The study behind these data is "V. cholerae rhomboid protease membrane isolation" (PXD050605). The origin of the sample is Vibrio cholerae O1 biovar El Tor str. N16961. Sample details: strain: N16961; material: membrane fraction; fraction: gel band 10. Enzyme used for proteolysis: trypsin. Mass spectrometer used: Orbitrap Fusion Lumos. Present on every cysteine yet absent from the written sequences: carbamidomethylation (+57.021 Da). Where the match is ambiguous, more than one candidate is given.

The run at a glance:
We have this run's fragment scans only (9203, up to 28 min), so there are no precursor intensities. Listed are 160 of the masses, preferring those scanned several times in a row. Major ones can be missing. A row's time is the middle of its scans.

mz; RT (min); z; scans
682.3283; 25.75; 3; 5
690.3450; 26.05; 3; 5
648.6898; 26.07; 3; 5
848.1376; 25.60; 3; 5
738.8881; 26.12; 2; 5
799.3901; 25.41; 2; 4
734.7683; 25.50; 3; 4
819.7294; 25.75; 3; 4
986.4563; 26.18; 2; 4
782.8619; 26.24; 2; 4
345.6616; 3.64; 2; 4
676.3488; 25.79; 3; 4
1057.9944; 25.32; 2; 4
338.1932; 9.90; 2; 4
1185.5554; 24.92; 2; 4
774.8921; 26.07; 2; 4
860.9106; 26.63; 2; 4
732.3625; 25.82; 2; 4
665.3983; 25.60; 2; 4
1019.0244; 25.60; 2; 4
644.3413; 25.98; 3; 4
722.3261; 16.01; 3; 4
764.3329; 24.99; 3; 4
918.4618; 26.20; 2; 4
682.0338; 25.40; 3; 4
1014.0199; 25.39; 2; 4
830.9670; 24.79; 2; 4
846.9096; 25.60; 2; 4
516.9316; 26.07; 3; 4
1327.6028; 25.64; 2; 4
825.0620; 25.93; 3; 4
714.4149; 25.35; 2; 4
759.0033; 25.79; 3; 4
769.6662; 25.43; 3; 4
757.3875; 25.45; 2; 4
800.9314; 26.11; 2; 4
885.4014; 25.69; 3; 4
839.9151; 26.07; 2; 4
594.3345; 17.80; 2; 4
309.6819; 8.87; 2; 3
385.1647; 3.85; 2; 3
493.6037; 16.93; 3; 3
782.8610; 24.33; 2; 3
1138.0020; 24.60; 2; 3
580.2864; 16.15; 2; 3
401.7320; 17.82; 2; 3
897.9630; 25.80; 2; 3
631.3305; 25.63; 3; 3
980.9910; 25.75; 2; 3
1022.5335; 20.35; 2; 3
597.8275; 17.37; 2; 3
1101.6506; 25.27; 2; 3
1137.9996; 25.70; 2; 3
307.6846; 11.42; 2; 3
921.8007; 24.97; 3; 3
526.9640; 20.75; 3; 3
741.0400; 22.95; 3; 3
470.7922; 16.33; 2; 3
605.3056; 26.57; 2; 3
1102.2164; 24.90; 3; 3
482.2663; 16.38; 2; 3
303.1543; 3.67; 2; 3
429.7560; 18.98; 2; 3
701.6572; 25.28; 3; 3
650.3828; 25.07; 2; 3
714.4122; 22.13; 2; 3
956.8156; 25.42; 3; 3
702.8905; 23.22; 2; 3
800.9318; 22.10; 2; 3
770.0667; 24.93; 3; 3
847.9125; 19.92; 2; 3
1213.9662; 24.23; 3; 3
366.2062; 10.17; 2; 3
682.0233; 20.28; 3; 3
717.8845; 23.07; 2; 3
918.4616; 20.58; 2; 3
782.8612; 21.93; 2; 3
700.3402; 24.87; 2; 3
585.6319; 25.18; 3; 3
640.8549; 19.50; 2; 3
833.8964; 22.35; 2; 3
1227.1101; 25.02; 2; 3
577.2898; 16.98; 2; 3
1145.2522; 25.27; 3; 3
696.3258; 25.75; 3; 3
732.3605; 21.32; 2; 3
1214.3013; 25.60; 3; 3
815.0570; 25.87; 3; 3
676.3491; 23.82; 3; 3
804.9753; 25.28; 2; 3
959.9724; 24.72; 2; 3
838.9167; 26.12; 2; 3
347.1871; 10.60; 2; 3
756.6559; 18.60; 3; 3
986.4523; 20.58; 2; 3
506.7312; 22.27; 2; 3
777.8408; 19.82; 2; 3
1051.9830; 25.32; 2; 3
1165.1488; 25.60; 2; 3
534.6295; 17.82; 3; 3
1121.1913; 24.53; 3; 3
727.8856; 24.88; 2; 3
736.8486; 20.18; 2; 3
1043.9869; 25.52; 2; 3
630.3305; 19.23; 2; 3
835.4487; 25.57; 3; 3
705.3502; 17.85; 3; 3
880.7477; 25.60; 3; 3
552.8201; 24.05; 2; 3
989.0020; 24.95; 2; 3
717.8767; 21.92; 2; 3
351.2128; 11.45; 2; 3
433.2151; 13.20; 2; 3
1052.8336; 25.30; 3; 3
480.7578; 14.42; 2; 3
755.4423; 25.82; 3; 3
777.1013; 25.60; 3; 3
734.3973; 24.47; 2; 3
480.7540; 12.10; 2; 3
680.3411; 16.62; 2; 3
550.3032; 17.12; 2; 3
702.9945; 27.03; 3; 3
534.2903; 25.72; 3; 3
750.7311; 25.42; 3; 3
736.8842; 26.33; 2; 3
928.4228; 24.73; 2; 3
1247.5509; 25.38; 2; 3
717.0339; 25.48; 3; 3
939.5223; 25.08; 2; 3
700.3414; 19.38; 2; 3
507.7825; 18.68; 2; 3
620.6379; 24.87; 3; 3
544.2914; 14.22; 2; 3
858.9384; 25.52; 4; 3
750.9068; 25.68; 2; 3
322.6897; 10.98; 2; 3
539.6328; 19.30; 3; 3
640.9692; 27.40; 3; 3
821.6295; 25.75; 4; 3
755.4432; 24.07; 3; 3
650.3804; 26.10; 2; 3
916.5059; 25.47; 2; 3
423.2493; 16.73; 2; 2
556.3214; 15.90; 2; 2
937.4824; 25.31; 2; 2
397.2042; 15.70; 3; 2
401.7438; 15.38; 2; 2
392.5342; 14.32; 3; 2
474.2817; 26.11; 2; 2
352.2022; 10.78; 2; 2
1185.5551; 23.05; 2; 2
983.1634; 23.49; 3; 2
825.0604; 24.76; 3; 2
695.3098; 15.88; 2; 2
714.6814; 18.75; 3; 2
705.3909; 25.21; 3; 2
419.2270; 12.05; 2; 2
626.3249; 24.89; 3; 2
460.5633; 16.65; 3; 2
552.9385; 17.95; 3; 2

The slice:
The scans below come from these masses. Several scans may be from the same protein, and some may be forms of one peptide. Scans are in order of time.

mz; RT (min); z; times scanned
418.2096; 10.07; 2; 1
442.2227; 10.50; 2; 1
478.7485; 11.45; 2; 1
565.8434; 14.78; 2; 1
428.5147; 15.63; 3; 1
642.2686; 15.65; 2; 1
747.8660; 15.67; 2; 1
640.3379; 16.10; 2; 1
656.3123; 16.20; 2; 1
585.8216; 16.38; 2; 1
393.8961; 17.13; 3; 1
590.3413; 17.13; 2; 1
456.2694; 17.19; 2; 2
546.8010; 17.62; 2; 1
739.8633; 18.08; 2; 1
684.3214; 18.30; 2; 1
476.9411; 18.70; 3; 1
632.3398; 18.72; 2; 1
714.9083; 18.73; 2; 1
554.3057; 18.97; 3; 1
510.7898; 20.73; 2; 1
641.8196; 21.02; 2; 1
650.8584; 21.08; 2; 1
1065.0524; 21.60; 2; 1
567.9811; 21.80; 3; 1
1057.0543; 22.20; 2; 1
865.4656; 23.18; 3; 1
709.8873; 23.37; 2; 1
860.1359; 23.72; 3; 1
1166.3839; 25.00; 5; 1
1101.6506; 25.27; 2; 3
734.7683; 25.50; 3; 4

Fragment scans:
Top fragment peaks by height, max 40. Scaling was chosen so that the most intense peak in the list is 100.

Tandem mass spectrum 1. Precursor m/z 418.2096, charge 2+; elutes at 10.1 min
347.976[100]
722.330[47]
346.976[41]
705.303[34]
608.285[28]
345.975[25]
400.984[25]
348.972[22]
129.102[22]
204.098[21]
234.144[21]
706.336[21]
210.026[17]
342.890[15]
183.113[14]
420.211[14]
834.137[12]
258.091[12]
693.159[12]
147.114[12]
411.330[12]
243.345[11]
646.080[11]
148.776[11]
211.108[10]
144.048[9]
Fragment assignments: y1 +K (147.11) | y2 +S (234.14) | y4 +DA (420.21) | y6 +ST (608.29) | y7 +N (722.33) | y1-H2O (129.10) | y7-NH3 (705.30) | b2-NH3 (211.11)
Sequences that fit: {"INSTDASK": "confident"}

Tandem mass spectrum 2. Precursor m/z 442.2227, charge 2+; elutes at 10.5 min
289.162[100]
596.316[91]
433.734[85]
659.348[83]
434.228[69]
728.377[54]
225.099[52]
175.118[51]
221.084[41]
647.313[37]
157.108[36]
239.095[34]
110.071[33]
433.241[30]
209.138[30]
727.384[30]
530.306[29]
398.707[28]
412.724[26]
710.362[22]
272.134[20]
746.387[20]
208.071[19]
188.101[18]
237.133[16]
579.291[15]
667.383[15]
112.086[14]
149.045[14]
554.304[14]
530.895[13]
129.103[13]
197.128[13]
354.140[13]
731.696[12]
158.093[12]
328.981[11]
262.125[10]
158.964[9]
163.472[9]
Fragment assignments: y1 +R (175.12) | y4 +NQL (530.31) | y5 +E (659.35) | y6 2+ +H (398.71) | b2 +SH (225.10) | b3 +E (354.14) | y1-H2O (157.11) | y1-NH3 (158.09) | Imm-H (110.07) | Imm-R-NH3 (112.09)
Sequences that fit: {"SHENQLR": "probable"}

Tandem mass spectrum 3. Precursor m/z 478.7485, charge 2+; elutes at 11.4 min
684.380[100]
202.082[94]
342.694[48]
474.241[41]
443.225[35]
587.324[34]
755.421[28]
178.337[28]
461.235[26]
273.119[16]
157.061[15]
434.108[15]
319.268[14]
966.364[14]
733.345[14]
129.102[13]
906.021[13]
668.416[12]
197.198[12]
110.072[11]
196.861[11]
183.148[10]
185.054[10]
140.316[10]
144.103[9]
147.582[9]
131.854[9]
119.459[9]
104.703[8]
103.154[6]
Fragment assignments: y4 (474.24) | y5 +L (587.32) | y6 +P (684.38) | y6 2+ (342.69) | y7 +A (755.42) | b2 +SN (202.08) | b3 +A (273.12) | b2-NH3 (185.05)
Sequences that fit: {"SNAPLNQGR": "confident"}

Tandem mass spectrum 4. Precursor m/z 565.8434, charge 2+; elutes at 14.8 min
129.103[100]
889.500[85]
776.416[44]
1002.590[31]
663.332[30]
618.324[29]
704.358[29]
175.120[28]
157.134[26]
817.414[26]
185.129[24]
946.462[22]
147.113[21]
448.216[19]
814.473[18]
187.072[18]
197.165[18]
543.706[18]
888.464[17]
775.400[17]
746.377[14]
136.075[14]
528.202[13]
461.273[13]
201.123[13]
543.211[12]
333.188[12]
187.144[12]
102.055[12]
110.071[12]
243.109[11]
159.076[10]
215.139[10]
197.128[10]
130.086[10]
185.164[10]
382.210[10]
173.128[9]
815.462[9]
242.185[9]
Fragment assignments: y1 +K (147.11) | y4 +KAD (461.27) | y7 +EVS (776.42) | y8 +L (889.50) | y9 +I (1002.59) | b2 +KI (242.19) | y1-H2O (129.10) | y1-NH3 (130.09) | Imm-E (102.06)
Sequences that fit: {"KILEVSKADK": "confident"}
Probable co-eluting peptide: ALEAQGIDASR (2+, m/z 565.79): y1 (175.12) | b2 (185.13) | y3 (333.19) | y4 (448.22) | y6 (618.32) | y7 (746.38) | y8 (817.41) | y9 (946.46)

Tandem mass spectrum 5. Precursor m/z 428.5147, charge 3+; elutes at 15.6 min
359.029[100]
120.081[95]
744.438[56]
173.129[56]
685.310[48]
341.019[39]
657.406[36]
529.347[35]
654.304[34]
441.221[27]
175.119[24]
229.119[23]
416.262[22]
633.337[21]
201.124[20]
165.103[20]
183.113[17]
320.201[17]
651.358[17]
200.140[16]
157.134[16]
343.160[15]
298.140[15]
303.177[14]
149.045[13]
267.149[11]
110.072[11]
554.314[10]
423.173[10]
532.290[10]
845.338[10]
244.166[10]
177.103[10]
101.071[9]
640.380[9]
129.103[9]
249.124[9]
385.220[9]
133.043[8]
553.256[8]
Fragment assignments: y6 (685.31) | y6 2+ (343.16) | y7 +C (845.34) | y7 2+ (423.17) | y1-H2O (129.10) | Imm-H (110.07) | Imm-F (120.08) | Imm-C(cam) (133.04)
Sequences that fit: {"SGFFCPCHGSK": "possible"}
Probable co-eluting peptide: LSQLLQR (2+, m/z 429.26): y1 (175.12) | b2 (201.12) | y2 (303.18) | y3 (416.26) | y4 (529.35) | y5 (657.41) | y6 (744.44)

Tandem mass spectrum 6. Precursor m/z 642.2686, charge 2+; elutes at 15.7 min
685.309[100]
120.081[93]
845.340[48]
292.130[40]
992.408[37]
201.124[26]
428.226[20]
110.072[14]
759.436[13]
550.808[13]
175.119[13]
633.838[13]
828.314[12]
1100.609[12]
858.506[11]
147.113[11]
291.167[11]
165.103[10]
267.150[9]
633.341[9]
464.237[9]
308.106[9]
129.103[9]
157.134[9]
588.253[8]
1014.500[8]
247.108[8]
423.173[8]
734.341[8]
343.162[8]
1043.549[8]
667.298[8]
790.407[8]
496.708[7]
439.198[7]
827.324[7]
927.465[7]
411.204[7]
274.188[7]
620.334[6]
Fragment assignments: y1 +K (147.11) | y3 +GS (291.17) | y4 +H (428.23) | y5 +C (588.25) | y6 +P (685.31) | y6 2+ (343.16) | y7 +C (845.34) | y7 2+ (423.17) | y8 +F (992.41) | y8 2+ (496.71) | b3 +SGF (292.13) | b4 +F (439.20) | y1-H2O (129.10) | y6-H2O (667.30) | y7-H2O (827.32) | y7-NH3 (828.31) | a4 (411.20) | internal FC (308.11) | Imm-H (110.07) | Imm-F (120.08)
Sequences that fit: {"SGFFCPCHGSK": "confident"}

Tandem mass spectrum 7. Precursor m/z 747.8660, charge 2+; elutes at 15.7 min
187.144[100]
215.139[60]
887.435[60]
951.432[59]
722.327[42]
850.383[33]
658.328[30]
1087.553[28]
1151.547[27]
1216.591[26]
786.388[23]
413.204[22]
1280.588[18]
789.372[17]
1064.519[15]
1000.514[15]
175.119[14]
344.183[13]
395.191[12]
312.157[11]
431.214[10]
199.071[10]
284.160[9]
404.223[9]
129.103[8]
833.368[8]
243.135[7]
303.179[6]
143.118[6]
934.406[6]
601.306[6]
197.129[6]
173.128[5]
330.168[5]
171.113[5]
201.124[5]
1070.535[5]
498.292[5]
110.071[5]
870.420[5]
Fragment assignments: y1 +R (175.12) | y2 +Q (303.18) | y3 +T (404.22) | y6 +GNM(+15.99) (722.33) | y7 +Q (850.38) | y8 +T (951.43) | y9 +L (1064.52) | y10 +S (1151.55) | y11 +E (1280.59) | b2 +TL (215.14) | b3 +E (344.18) | b4 +S (431.21) | y5-CH4SO (601.31) | y6-CH4SO (658.33) | y7-CH4SO (786.39) | y8-CH4SO (887.44) | y8-NH3 (934.41) | y9-CH4SO (1000.51) | y10-CH4SO (1087.55) | y11-CH4SO (1216.59) | b2-H2O (197.13) | b4-H2O (413.20) | a2 (187.14) | internal SL-CO (173.13) | internal SL (201.12) | internal LE (243.14) | internal LES-H2O (312.16) | internal LES (330.17)
Sequences that fit: {"TLESLTQGNM(+15.99)TQR": "confident"}

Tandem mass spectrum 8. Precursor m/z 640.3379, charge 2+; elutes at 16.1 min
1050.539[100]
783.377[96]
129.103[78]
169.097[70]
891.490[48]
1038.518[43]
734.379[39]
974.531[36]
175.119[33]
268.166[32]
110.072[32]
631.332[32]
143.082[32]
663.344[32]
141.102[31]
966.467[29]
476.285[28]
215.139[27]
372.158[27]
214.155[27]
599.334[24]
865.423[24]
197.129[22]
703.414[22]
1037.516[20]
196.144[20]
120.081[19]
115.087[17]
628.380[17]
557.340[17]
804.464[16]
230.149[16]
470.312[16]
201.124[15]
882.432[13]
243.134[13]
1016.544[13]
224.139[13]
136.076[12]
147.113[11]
Fragment assignments: y1 +R (175.12) | y4 +STI (476.29) | y6 +NI (703.41) | y7 +T (804.46) | y8 +S (891.49) | y9 +M(+15.99) (1038.52) | y9-CH4SO (974.53) | b2-H2O (224.14) | b3-NH3 (372.16) | a2 (214.16) | precursor-H2O 2+ (631.33)
Sequences that fit: {"QIM(+15.99)STNISTIR": "confident"}

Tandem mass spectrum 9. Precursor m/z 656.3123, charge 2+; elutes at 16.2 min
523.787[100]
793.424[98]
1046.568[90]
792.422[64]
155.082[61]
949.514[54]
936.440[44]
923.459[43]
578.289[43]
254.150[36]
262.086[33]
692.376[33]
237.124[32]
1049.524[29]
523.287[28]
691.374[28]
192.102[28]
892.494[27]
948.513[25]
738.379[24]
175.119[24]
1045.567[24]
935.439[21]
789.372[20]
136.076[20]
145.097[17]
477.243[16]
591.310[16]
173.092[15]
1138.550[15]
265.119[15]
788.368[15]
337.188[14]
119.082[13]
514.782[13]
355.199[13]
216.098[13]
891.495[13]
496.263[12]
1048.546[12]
Fragment assignments: nothing assigned
Sequences that fit: no reliable match
Seems to contain ions of: YTPGVTLTTNSR (2+, m/z 655.34): y1 (175.12) | b2 (265.12) | y4 (477.24) | y5 (578.29) | y6 (691.37) | y7 (792.42) | y8 (891.50) | y9 (948.51) | y10 (1045.57)

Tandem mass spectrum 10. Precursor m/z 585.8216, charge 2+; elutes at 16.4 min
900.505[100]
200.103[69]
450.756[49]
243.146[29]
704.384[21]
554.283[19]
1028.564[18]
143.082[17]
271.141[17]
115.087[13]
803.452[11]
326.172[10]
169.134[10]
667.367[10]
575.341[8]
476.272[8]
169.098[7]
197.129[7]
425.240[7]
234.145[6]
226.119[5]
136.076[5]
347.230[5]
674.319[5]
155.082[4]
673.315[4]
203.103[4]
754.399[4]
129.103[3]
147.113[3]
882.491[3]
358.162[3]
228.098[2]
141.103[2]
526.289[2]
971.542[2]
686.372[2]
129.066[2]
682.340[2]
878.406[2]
Fragment assignments: y1 +K (147.11) | y2 +S (234.15) | y3 +I (347.23) | y4 +E (476.27) | y5 +V (575.34) | y6 +E (704.38) | y7 +V (803.45) | y8 +P (900.51) | y8 2+ (450.76) | y9 +A (971.54) | y10 +G (1028.56) | b2 +AA (143.08) | b3 +G (200.10) | b4 +A (271.14) | y1-H2O (129.10) | y6-H2O (686.37) | y8-H2O (882.49) | a2 (115.09) | a4 (243.15) | internal AG (129.07) | internal AP-CO (141.10) | internal AP (169.10) | internal PV-CO (169.13) | internal PV (197.13) | internal GAP (226.12) | internal PVE (326.17) | internal EVE (358.16) | internal PVEV (425.24) | internal PVEVE (554.28) | internal PVEVEI (667.37)
Sequences that fit: {"AAGAPVEVEISK": "confident"}

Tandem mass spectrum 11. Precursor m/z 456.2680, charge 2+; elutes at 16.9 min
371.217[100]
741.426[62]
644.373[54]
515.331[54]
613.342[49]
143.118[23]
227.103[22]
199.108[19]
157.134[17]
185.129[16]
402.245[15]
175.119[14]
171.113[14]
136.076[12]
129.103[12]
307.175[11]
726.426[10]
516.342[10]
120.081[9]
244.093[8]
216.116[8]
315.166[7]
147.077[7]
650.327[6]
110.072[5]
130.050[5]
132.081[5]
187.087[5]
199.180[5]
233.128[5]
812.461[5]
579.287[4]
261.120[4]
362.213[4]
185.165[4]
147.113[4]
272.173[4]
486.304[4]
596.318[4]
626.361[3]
Fragment assignments: y1 +R (175.12) | y3 +NL (402.25) | y4 +I (515.33) | y5 +E (644.37) | y6 +P (741.43) | y6 2+ (371.22) | y7 +A (812.46) | b2 +VA (171.11) | y5-H2O (626.36) | y6-H2O 2+ (362.21) | a2 (143.12) | internal PE-CO (199.11) | internal PE (227.10)
Sequences that fit: {"VAPEINLR": "confident"}

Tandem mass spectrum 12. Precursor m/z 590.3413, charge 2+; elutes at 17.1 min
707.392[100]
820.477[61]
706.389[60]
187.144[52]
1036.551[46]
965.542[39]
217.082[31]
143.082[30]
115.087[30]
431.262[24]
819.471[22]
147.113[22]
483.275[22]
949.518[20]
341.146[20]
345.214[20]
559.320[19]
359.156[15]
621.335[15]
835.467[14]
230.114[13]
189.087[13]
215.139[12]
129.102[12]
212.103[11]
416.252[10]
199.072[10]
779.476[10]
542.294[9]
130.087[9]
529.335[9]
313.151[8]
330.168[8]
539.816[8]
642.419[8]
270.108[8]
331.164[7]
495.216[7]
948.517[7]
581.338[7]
Fragment assignments: y1 +K (147.11) | y3 +PT (345.21) | y4 +A (416.25) | y5 +L (529.34) | y6 +L (642.42) | y7 +H (779.48) | y9 +GE (965.54) | y9 2+ (483.28) | y10 2+ +I (539.82) | b2 +TI (215.14) | b8 (835.47) | y1-H2O (129.10) | y1-NH3 (130.09) | y9-NH3 (948.52) | a2 (187.14) | precursor-H2O 2+ (581.34)
Sequences that fit: {"TIGEHLLAPTK": "confident"}
Probable co-eluting peptide: AASEIFQGGAVK (2+, m/z 589.31): b2 (143.08) | b3 (230.11) | b4 (359.16) | y5 (431.26) | y6 (559.32) | y7 (706.39) | y8 (819.47)

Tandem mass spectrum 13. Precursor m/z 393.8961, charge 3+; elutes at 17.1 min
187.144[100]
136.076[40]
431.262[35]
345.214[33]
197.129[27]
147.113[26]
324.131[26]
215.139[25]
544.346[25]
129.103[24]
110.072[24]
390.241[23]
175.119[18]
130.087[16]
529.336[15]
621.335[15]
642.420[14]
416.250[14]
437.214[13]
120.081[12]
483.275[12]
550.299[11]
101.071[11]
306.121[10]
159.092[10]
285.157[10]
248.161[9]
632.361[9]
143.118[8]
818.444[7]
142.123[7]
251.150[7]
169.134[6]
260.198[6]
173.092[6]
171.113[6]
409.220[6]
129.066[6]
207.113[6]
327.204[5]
Same neutral mass as scan 12, at another charge and at about the same time. Shared peaks include that scan's b2, y1, y3, y4, y5, y6 and y9 2+.
Fragment assignments: y1 +K (147.11) | y2 +T (248.16) | y3 +P (345.21) | y4 +A (416.25) | y5 +L (529.34) | y6 +L (642.42) | y7 2+ +H (390.24) | y9 2+ +GE (483.28) | b2 +TI (215.14) | y1-H2O (129.10) | y1-NH3 (130.09) | y3-H2O (327.20) | b2-H2O (197.13) | a2 (187.14) | internal IG-CO (143.12) | internal IG (171.11) | internal HL (251.15) | internal GEH-H2O (306.12) | internal GEH (324.13) | internal IGEH (437.21) | Imm-H (110.07)
Sequences that fit: {"TIGEHLLAPTK": "confident"}

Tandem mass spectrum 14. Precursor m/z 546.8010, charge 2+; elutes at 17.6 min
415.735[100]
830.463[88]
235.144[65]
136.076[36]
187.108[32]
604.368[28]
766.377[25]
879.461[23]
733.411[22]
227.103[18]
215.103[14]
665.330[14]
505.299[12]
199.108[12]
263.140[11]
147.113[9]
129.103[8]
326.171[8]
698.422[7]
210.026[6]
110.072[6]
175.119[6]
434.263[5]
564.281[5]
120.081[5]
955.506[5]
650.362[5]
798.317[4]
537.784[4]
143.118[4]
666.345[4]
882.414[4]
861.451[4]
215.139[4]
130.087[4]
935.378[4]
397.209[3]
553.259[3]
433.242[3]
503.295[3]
Fragment assignments: y1 +K (147.11) | y4 +SSL (434.26) | y5 +A (505.30) | y6 +V (604.37) | y7 +E (733.41) | y8 +P (830.46) | y8 2+ (415.74) | b2 +YV (263.14) | y1-H2O (129.10) | y1-NH3 (130.09) | a2 (235.14) | internal PE-CO (199.11) | internal PE (227.10) | internal VPE (326.17) | internal PEVA (397.21) | Imm-Y (136.08)
Sequences that fit: {"YVPEVASSLK": "confident"}

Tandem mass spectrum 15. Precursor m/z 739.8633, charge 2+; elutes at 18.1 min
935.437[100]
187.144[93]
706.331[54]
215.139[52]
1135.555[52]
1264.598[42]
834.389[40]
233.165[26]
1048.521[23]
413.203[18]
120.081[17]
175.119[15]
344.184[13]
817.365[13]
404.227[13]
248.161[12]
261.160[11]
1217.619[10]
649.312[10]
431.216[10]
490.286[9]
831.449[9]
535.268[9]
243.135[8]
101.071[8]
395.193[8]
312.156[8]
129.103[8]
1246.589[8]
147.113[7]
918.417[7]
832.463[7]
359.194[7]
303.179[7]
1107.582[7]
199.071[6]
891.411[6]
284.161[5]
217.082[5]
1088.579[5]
Relative to scan 7, the neutral mass is about 16.01 Da lighter. Shared peaks include scan 7's b2, b3, b4, y1, y2 and y3. Moved by the same mass: that scan's y6 to 706.33, y7 to 834.39, y8 to 935.44, y9 to 1048.52, y10 to 1135.56.
Fragment assignments: y1 +R (175.12) | y2 +Q (303.18) | y3 +T (404.23) | y4 +M (535.27) | y5 +N (649.31) | y6 +G (706.33) | y7 +Q (834.39) | y8 +T (935.44) | y9 +L (1048.52) | y10 +S (1135.56) | y11 +E (1264.60) | b2 +TL (215.14) | b3 +E (344.18) | b4 +S (431.22) | y7-NH3 (817.37) | y8-NH3 (918.42) | y11-H2O (1246.59) | b4-H2O (413.20) | a2 (187.14) | internal ES-H2O (199.07) | internal ES (217.08) | internal LE (243.14) | Imm-Q (101.07)
Sequences that fit: {"TLESLTQGNMTQR": "probable"}

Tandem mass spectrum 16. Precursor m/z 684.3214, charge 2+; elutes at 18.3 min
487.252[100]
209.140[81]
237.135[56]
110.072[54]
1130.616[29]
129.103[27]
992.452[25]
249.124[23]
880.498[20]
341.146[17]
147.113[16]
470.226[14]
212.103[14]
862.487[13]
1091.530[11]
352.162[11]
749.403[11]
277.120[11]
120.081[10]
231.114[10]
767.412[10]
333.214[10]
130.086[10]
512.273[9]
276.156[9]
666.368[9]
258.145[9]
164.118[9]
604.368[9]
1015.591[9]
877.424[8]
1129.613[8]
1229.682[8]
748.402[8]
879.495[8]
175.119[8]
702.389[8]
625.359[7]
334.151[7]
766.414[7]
Fragment assignments: y1 +K (147.11) | y3 +SV (333.21) | y8 (877.42) | y9 +D (992.45) | y10 +V (1091.53) | b2 +EF (277.12) | y1-H2O (129.10) | y1-NH3 (130.09) | a2 (249.12) | Imm-F (120.08)
Sequences that fit: {"EFVDDNDSISVK": "probable"}
Probable co-eluting peptide: HVDSLITIPNEK (2+, m/z 683.37): b2 (237.14) | y2 (276.16) | b3 (352.16) | y4 (487.25) | b7 (766.41) | b8 (879.50) | y10 (1129.61)

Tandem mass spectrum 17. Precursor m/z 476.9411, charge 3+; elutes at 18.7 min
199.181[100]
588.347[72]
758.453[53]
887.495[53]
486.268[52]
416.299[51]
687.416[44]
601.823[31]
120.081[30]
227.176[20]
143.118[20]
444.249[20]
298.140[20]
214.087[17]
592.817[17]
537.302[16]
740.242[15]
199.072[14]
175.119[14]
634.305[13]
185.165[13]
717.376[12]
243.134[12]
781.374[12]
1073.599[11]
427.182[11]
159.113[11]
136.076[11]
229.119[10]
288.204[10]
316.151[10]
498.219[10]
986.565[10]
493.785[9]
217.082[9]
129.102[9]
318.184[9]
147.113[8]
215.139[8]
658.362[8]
Fragment assignments: y1 +K (147.11) | y3 +LR (416.30) | y5 +GD (588.35) | y6 +V (687.42) | y7 +A (758.45) | y8 +E (887.50) | y8 2+ (444.25) | y9 +V (986.57) | y9 2+ (493.79) | y10 +S (1073.60) | y10 2+ (537.30) | y11 2+ +E (601.82) | y12 2+ +I (658.36) | b2 +LI (227.18) | y1-H2O (129.10) | y11-H2O 2+ (592.82) | a2 (199.18) | internal ES-H2O (199.07) | internal IE-CO (215.14) | internal ES (217.08) | internal VE (229.12) | internal IE (243.13) | internal ESV-H2O (298.14) | internal ESV (316.15)
Sequences that fit: {"LIESVEAVGDLRK": "confident"}

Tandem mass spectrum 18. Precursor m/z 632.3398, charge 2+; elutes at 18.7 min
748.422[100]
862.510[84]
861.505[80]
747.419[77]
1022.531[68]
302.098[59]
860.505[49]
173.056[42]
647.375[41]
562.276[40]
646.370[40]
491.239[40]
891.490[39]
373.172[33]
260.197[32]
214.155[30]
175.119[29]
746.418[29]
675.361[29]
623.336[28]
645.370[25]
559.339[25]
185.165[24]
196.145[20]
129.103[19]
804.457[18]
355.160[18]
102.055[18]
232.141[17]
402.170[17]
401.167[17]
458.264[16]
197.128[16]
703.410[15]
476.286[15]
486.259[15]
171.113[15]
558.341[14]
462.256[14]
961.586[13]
Relative to scan 8, this peptide measures about 16.00 Da lighter. Recurring here: scan 8's y1, y4, y6, y7 and y8. Shifted by that mass: that scan's y9 to 1022.53.
Fragment assignments: y1 +R (175.12) | y4 +STI (476.29) | y6 +NI (703.41) | y7 +T (804.46) | y8 +S (891.49) | y9 +M (1022.53) | a2 (214.16) | precursor-H2O 2+ (623.34)
Sequences that fit: {"QIMSTNISTIR": "confident"}

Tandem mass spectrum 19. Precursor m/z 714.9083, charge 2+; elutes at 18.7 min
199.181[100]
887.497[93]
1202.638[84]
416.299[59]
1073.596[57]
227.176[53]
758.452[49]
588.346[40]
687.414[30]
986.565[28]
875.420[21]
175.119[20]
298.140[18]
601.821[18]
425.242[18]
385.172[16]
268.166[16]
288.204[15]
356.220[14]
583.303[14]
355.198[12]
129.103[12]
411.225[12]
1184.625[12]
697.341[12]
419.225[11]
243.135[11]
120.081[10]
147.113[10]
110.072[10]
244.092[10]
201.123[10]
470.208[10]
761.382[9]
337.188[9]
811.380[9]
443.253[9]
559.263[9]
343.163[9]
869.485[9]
The same neutral mass as scan 17, at another charge and at about the same time. Shared peaks include that scan's y3, y5, y6, y7, y8, y9, y10 and y11 2+.
Fragment assignments: y1 +K (147.11) | y3 +LR (416.30) | y5 +GD (588.35) | y6 +V (687.41) | y7 +A (758.45) | y8 +E (887.50) | y9 +V (986.57) | y10 +S (1073.60) | y11 +E (1202.64) | y11 2+ (601.82) | b2 +LI (227.18) | b3 +E (356.22) | b4 +S (443.25) | y1-H2O (129.10) | y8-H2O (869.49) | y11-H2O (1184.63) | b4-H2O (425.24) | a2 (199.18) | internal IE (243.14) | internal AVGD (343.16)
Sequences that fit: {"LIESVEAVGDLRK": "confident"}
Probable co-eluting peptide: FNHAINNLDNINENVNASK (3+, m/z 714.35): y4 (419.23) | b5 (583.30) | b6 (697.34) | y7 (761.38) | b7 (811.38) | y8 (875.42)

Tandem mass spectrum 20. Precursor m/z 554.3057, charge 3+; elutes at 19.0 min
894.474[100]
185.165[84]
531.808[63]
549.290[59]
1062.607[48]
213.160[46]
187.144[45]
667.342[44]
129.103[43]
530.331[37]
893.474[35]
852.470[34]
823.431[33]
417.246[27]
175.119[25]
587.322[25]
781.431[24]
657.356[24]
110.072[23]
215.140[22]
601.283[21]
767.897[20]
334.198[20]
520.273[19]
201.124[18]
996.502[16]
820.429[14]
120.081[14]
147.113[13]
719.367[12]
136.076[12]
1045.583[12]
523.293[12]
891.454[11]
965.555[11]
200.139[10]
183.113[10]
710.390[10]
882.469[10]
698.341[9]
Fragment assignments: nothing assigned
Sequences that fit: unidentified
Seems to contain ions of: KDDIEPLANHLIER (3+, m/z 554.97): y1 (175.12) | y3 (417.25) | y4 (530.33) | b5 (601.28) | y6 (781.43) | y7 (852.47) | y8 (965.56) | b9 (996.50) | y9 (1062.61)

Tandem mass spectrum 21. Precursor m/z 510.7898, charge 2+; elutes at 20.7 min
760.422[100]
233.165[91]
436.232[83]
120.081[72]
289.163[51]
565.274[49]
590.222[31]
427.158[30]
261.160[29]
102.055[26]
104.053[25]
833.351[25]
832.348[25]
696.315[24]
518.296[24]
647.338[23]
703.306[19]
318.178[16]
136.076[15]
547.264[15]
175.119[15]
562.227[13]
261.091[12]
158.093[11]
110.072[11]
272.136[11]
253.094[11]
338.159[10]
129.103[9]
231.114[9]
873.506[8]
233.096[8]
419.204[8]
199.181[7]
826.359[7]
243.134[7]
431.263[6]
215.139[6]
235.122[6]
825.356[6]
Fragment assignments: y3 +GNK (318.18) | y4 +I (431.26) | y5 +S (518.30) | y6 +E (647.34) | y8 +IL (873.51) | b2 +FI (261.16) | b7 (760.42) | y1-H2O (129.10) | a2 (233.17) | Imm-E (102.06) | Imm-F (120.08)
Sequences that fit: {"FILESIGNK": "confident"}
Probable co-eluting peptide: SSHDYLEMEFGGR (3+, m/z 509.89): y1 (175.12) | y3 (289.16) | b4 (427.16) | y4 (436.23) | y5 (565.27) | b5 (590.22) | y6 (696.32) | b6 (703.31) | y7 (825.36) | b7 (832.35)

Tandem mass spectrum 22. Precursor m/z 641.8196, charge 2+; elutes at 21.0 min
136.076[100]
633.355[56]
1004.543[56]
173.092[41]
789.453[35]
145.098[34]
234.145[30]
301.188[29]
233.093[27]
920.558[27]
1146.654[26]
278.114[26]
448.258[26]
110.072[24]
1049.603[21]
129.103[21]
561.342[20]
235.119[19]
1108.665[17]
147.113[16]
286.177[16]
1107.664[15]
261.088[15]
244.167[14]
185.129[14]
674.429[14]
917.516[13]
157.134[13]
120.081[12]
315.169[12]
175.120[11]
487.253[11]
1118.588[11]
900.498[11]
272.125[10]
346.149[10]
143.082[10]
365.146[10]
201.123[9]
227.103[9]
Fragment assignments: nothing assigned
Sequences that fit: unknown

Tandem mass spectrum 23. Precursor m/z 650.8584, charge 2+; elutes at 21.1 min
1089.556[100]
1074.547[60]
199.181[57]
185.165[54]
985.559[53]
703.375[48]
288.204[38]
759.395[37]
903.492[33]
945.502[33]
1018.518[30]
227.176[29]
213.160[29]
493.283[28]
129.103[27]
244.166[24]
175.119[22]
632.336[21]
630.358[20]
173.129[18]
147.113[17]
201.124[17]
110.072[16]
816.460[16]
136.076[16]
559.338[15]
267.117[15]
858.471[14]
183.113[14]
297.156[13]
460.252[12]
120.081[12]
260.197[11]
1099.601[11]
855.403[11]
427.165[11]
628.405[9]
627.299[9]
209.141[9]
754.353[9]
Relative to scan 17, the neutral mass is about 128.10 Da lighter. Shared peaks include scan 17's b2. Moved by the same mass: that scan's y3 to 288.20 (y2 here), y5 to 460.25 (y4 here), y7 to 630.36 (y6 here), y8 to 759.40 (y7 here), y9 to 858.47 (y8 here).
Fragment assignments: y1 +R (175.12) | y2 +L (288.20) | y4 +GD (460.25) | y6 +AV (630.36) | y7 +E (759.40) | y8 +V (858.47) | y9 +S (945.50) | y10 +E (1074.55) | b2 +LI (227.18) | a2 (199.18)
Sequences that fit: {"LIESVEAVGDLR": "confident"}

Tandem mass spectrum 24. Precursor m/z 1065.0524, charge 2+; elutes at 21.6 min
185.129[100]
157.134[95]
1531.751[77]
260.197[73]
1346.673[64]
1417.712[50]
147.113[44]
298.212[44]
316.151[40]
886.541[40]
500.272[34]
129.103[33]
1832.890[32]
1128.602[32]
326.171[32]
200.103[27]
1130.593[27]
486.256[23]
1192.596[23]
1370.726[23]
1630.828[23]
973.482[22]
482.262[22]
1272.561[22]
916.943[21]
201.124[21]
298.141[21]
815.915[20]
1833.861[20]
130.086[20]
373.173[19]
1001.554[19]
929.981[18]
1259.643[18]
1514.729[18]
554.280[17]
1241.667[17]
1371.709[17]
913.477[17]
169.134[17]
Relative to scan 10, this peptide measures about 958.46 Da heavier. The peaks in common include scan 10's b3. Shifted by that mass, divided by the ion's charge: scan 10's y2 to 1192.60 (y10 here), y8 2+ to 929.98 (y16 2+ here).
Fragment assignments: y10 (1192.60) | y16 2+ (929.98) | b3 +AAG (200.10) | y8-CH4SO (913.48) | y10-CH4SO (1128.60) | y12-CH4SO (1370.73) | y12-NH3 (1417.71)
Sequences that fit: {"AAGAPVEVEISKLEEGQM(+15.99)VR": "possible"}

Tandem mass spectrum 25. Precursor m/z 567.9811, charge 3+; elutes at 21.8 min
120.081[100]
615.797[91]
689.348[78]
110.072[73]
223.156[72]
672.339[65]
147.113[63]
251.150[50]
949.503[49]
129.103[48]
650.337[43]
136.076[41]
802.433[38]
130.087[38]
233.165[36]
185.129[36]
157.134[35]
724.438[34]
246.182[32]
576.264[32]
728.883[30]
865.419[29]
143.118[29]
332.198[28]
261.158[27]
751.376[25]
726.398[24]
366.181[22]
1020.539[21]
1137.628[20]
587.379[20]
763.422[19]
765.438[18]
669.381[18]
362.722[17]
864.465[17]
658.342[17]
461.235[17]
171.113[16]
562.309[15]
Fragment assignments: y1 +K (147.11) | y2 +V (246.18) | y5 +DIL (587.38) | y6 +H (724.44) | y6 2+ (362.72) | y10 (1137.63) | y12 2+ +SL (669.38) | y13 2+ +N (726.40) | b2 +HI (251.15) | b7 (751.38) | b8 +N (865.42) | b11 2+ +LHD (615.80) | b12 2+ +I (672.34) | b13 2+ +L (728.88) | y1-H2O (129.10) | y1-NH3 (130.09) | a2 (223.16) | precursor-NH3 3+ (562.31) | internal LA-CO (157.13) | internal LA (185.13) | Imm-H (110.07)
Sequences that fit: {"HINSLADNLHDILVK": "confident"}

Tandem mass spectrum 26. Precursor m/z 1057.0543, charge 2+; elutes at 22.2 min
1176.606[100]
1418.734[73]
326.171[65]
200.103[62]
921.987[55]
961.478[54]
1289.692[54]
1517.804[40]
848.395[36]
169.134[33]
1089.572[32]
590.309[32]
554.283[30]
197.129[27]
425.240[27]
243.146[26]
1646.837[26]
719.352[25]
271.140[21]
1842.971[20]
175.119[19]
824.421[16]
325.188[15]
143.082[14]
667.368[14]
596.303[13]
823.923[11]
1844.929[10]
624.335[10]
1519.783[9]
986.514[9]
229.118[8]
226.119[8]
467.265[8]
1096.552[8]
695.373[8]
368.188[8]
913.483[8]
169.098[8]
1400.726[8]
Against scan 10, the neutral mass is about 942.47 Da heavier. Shared peaks include that scan's b2, b3 and b4. Shifted by that mass: that scan's y1 to 1089.57 (y9 here), y2 to 1176.61 (y10 here), y3 to 1289.69 (y11 here), y4 to 1418.73 (y12 here), y5 to 1517.80 (y13 here).
Fragment assignments: y1 +R (175.12) | y5 (590.31) | y6 +E (719.35) | y7 +E (848.40) | y8 +L (961.48) | y9 +K (1089.57) | y10 +S (1176.61) | y11 +I (1289.69) | y12 +E (1418.73) | y13 +V (1517.80) | y14 +E (1646.84) | y14 2+ (823.92) | y16 +PV (1842.97) | y16 2+ (921.99) | b2 +AA (143.08) | b3 +G (200.10) | b4 +A (271.14) | b6 +PV (467.27) | b7 +E (596.30) | b8 +V (695.37) | b9 +E (824.42) | y12-H2O (1400.73) | a4 (243.15) | internal AP (169.10) | internal PV-CO (169.13) | internal PV (197.13) | internal GAP (226.12) | internal VE (229.12) | internal GAPV (325.19) | internal PVE (326.17) | internal PVEV (425.24) | internal PVEVE (554.28) | internal PVEVEI (667.37)
Sequences that fit: {"AAGAPVEVEISKLEEGQMVR": "confident"}

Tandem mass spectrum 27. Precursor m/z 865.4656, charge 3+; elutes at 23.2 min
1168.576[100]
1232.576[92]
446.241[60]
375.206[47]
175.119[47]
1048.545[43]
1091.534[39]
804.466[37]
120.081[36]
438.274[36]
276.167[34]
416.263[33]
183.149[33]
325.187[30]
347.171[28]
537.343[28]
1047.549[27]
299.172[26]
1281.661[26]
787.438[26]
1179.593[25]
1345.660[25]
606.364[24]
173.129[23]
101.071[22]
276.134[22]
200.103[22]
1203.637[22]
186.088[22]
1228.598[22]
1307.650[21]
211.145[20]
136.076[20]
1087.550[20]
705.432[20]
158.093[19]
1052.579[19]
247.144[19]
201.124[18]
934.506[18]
Fragment assignments: y1 +R (175.12) | y2 +T (276.17) | y10 (1232.58) | y11 +I (1345.66) | b2 +VF (247.14) | b3 +Q (375.21) | b4 +A (446.24) | y1-NH3 (158.09) | y10-CH4SO (1168.58) | y11-CH4SO (1281.66) | internal QAV (299.17) | internal PLN (325.19) | internal FQA (347.17) | internal PLNL (438.27) | internal PLNLV (537.34) | internal PAPLNL (606.36) | Imm-Q (101.07) | Imm-F (120.08) | Imm-Y (136.08)
Sequences that fit: {"VFQAVPAPLNLVIPPHM(+15.99)YLSDTR": "probable"}

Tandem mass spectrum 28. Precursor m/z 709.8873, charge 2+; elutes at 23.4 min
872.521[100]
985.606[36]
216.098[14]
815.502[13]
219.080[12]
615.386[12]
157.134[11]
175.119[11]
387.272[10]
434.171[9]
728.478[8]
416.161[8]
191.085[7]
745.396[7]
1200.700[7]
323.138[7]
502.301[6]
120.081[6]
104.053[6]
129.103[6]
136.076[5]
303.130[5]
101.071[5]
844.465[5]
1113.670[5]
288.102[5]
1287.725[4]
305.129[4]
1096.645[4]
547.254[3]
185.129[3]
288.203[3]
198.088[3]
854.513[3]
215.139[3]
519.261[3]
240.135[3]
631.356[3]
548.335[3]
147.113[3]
Fragment assignments: y1 +R (175.12) | y2 +I (288.20) | y3 +V (387.27) | y4 +D (502.30) | y5 +L (615.39) | y6 +I (728.48) | y7 +S (815.50) | y8 +G (872.52) | y9 +I (985.61) | y10 +Q (1113.67) | y11 +S (1200.70) | y12 +S (1287.73) | b2 +MS (219.08) | b4 +SQ (434.17) | b5 +I (547.25) | y8-H2O (854.51) | y10-NH3 (1096.65) | y10-H2O 2+ (548.34) | b3-H2O (288.10) | b4-H2O (416.16) | a2 (191.09) | a5 (519.26) | internal SQ-H2O (198.09) | internal SQ (216.10) | internal SSQ (303.13) | Imm-Q (101.07) | Imm-M (104.05)
Sequences that fit: {"MSSQIGSILDVIR": "confident"}

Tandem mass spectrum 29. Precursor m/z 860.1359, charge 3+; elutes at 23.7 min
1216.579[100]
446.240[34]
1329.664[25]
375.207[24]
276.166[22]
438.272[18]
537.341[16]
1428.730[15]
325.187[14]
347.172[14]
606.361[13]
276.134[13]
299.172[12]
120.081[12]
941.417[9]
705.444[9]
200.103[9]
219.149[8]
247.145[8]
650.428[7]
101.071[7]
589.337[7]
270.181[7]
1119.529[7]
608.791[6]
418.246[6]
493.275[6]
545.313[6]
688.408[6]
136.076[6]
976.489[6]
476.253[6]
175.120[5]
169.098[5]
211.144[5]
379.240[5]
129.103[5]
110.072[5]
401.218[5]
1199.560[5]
Compared with scan 27, the neutral mass is about 15.99 Da lighter. Recurring here: that scan's b2, b3, b4, y1 and y2. Moved by the same mass: that scan's y10 to 1216.58, y11 to 1329.66.
Fragment assignments: y1 +R (175.12) | y2 +T (276.17) | y9 (1119.53) | y10 +P (1216.58) | y10 2+ (608.79) | y11 +I (1329.66) | y12 +V (1428.73) | b2 +VF (247.15) | b3 +Q (375.21) | b4 +A (446.24) | b5 +V (545.31) | y10-NH3 (1199.56) | a2 (219.15) | a4 (418.25) | internal PA (169.10) | internal QA (200.10) | internal PL (211.14) | internal FQ (276.13) | internal QAV (299.17) | internal PLN (325.19) | internal FQA (347.17) | internal PLNL (438.27) | internal PAPLN (493.28) | internal PLNLV (537.34) | internal PAPLNL (606.36) | internal PLNLVI (650.43) | Imm-Q (101.07) | Imm-H (110.07) | Imm-F (120.08) | Imm-Y (136.08)
Sequences that fit: {"VFQAVPAPLNLVIPPHMYLSDTR": "probable"}

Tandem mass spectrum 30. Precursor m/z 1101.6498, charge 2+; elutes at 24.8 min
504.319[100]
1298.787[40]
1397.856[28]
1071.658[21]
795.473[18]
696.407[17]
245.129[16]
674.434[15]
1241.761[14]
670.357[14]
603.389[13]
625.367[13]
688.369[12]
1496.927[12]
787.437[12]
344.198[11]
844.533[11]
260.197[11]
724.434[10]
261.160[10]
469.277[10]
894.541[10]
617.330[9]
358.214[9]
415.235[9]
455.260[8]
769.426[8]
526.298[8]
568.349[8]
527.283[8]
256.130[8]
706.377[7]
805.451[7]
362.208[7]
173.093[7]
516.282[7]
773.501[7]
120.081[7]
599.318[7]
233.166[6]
Fragment assignments: y2 +IK (260.20) | y4 +PF (504.32) | y5 +V (603.39) | y6 +A (674.43) | y7 +V (773.50) | y8 +A (844.53) | y11 +GAV (1071.66) | y13 +GL (1241.76) | y14 +G (1298.79) | y15 +V (1397.86) | y16 +V (1496.93) | b2 +FL (261.16) | b3 +T (362.21) | b7 (706.38) | b8 +V (805.45) | b3-H2O (344.20) | b4-H2O (415.24) | b5-H2O (516.28) | b6-H2O (617.33) | b7-H2O (688.37) | b8-H2O (787.44) | a2 (233.17) | internal TA (173.09) | internal PF (245.13) | internal PFI (358.21) | Imm-F (120.08)
Sequences that fit: {"FLTATTAVVGGLGAVAVAVPFIK": "confident"}

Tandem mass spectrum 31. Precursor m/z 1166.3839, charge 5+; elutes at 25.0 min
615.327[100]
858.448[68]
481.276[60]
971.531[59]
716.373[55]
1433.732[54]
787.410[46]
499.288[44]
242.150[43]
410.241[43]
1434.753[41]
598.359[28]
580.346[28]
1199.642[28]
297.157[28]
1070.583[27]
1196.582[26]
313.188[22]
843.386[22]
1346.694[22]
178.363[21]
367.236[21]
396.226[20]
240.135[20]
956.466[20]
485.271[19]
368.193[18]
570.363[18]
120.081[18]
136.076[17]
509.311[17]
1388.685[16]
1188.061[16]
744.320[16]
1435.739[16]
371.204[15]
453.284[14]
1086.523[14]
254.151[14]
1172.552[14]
Fragment assignments: nothing assigned
Sequences that fit: unidentified

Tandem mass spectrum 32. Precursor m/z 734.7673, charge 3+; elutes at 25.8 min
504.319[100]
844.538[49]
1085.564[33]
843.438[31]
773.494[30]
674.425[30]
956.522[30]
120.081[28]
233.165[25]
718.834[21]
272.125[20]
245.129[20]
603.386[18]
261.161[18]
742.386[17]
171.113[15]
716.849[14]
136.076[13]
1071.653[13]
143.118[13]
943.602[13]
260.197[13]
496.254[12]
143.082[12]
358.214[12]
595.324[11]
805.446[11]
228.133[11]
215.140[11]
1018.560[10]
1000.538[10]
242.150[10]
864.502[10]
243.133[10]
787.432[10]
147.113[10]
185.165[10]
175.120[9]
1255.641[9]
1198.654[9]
Same neutral mass as scan 30, in a different charge state. Shared peaks include that scan's b8, y2, y4, y5, y6, y7, y8 and y11.
Fragment assignments: y1 +K (147.11) | y2 +I (260.20) | y4 +PF (504.32) | y5 +V (603.39) | y6 +A (674.43) | y7 +V (773.49) | y8 +A (844.54) | y9 +V (943.60) | y11 +GA (1071.65) | b2 +FL (261.16) | b8 (805.45) | b11 +VGG (1018.56) | b8-H2O (787.43) | a2 (233.17) | internal AV-CO (143.12) | internal AV (171.11) | internal LT (215.14) | internal GGL (228.13) | internal LGA (242.15) | internal PF (245.13) | internal PFI (358.21) | Imm-F (120.08)
Sequences that fit: {"FLTATTAVVGGLGAVAVAVPFIK": "confident"}
Probable co-eluting peptide: AAEIELTFVASYR (2+, m/z 735.39): b2 (143.08) | y1 (175.12) | b3 (272.13) | y4 (496.25) | y5 (595.32) | y6 (742.39) | y7 (843.44) | y8 (956.52) | y9 (1085.56) | y10 (1198.65)

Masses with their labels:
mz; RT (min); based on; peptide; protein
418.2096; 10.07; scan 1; INSTDASK; Uncharacterized protein (Q9KMF5)
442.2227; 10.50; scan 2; SHENQLR; Ubiquinol-cytochrome c reductase iron-sulfur subunit (Q9KUE8)
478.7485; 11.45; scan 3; SNAPLNQGR; Ubiquinol-cytochrome c reductase iron-sulfur subunit (Q9KUE8)
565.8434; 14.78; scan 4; KILEVSKADK; purM
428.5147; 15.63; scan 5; SGFFCPCHGSK (uncertain); Ubiquinol-cytochrome c reductase iron-sulfur subunit (Q9KUE8), if the peptide is right
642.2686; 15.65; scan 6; SGFFCPCHGSK; Ubiquinol-cytochrome c reductase iron-sulfur subunit (Q9KUE8)
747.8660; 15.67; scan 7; TLESLTQGNM(+15.99)TQR; Methyl-accepting chemotaxis protein (Q9KQV0)
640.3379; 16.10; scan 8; QIM(+15.99)STNISTIR; Methyl-accepting chemotaxis protein (Q9KQV0)
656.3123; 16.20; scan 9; unlabelled; -
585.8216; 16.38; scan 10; AAGAPVEVEISK; Ubiquinol-cytochrome c reductase iron-sulfur subunit (Q9KUE8)
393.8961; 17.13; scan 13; TIGEHLLAPTK; purM
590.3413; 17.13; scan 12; TIGEHLLAPTK; purM
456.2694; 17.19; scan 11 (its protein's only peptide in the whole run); VAPEINLR; Transcriptional regulator, LysR family (Q9KRS5) (rests on one peptide)
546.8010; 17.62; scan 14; YVPEVASSLK; Uncharacterized protein (Q9KMF5)
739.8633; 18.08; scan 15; TLESLTQGNMTQR; Methyl-accepting chemotaxis protein (Q9KQV0)
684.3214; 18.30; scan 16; EFVDDNDSISVK; Methyl-accepting chemotaxis protein (Q9KQV0)
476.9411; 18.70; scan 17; LIESVEAVGDLRK; Methyl-accepting chemotaxis protein (Q9KQV0)
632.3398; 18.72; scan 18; QIMSTNISTIR; Methyl-accepting chemotaxis protein (Q9KQV0)
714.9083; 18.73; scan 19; LIESVEAVGDLRK; Methyl-accepting chemotaxis protein (Q9KQV0)
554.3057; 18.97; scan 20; unlabelled; -
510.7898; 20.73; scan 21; FILESIGNK; Uncharacterized protein (Q9KMF5)
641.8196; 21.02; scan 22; unlabelled; -
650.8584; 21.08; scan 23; LIESVEAVGDLR; Methyl-accepting chemotaxis protein (Q9KQV0)
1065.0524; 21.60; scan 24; AAGAPVEVEISKLEEGQM(+15.99)VR (uncertain); Ubiquinol-cytochrome c reductase iron-sulfur subunit (Q9KUE8), if the peptide is right
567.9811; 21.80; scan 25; HINSLADNLHDILVK; Methyl-accepting chemotaxis protein (Q9KQV0)
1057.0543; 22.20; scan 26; AAGAPVEVEISKLEEGQMVR; Ubiquinol-cytochrome c reductase iron-sulfur subunit (Q9KUE8)
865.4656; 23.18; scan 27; VFQAVPAPLNLVIPPHM(+15.99)YLSDTR; Ubiquinol-cytochrome c reductase iron-sulfur subunit (Q9KUE8)
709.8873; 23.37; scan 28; MSSQIGSILDVIR; Methyl-accepting chemotaxis protein (Q9KQV0)
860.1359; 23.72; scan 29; VFQAVPAPLNLVIPPHMYLSDTR; Ubiquinol-cytochrome c reductase iron-sulfur subunit (Q9KUE8)
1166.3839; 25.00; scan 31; unlabelled; -
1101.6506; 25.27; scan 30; FLTATTAVVGGLGAVAVAVPFIK; Ubiquinol-cytochrome c reductase iron-sulfur subunit (Q9KUE8)
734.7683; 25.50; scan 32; FLTATTAVVGGLGAVAVAVPFIK; Ubiquinol-cytochrome c reductase iron-sulfur subunit (Q9KUE8)

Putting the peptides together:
- Scans 1, 14 and 21: 3 peptides of Uncharacterized protein (VC_A0405, Q9KMF5). These scans cover residues 55-62 and 81-99 of its 206 residues.
- Scans 2, 3, 6, 10, 26, 27, 29, 30 and 32: 7 peptides of Ubiquinol-cytochrome c reductase iron-sulfur subunit (VC_0573, Q9KUE8). These scans cover residues 2-10, 13-35, 45-64, 87-93, 147-157 and 164-186 of its 197 residues. Scans 5 and 24 may belong here too.
- Scans 4, 12 and 13: 2 peptides of Phosphoribosylformylglycinamidine cyclo-ligase (purM, Q9KPY6). These scans cover residues 200-209 and 217-227 of its 346 residues.
- Scans 7, 8, 15, 16, 17, 18, 19, 23, 25 and 28: 7 peptides of Methyl-accepting chemotaxis protein (VC_1898, Q9KQV0). These scans cover residues 173-184, 355-367, 382-396, 469-479 and 485-510 of its 672 residues.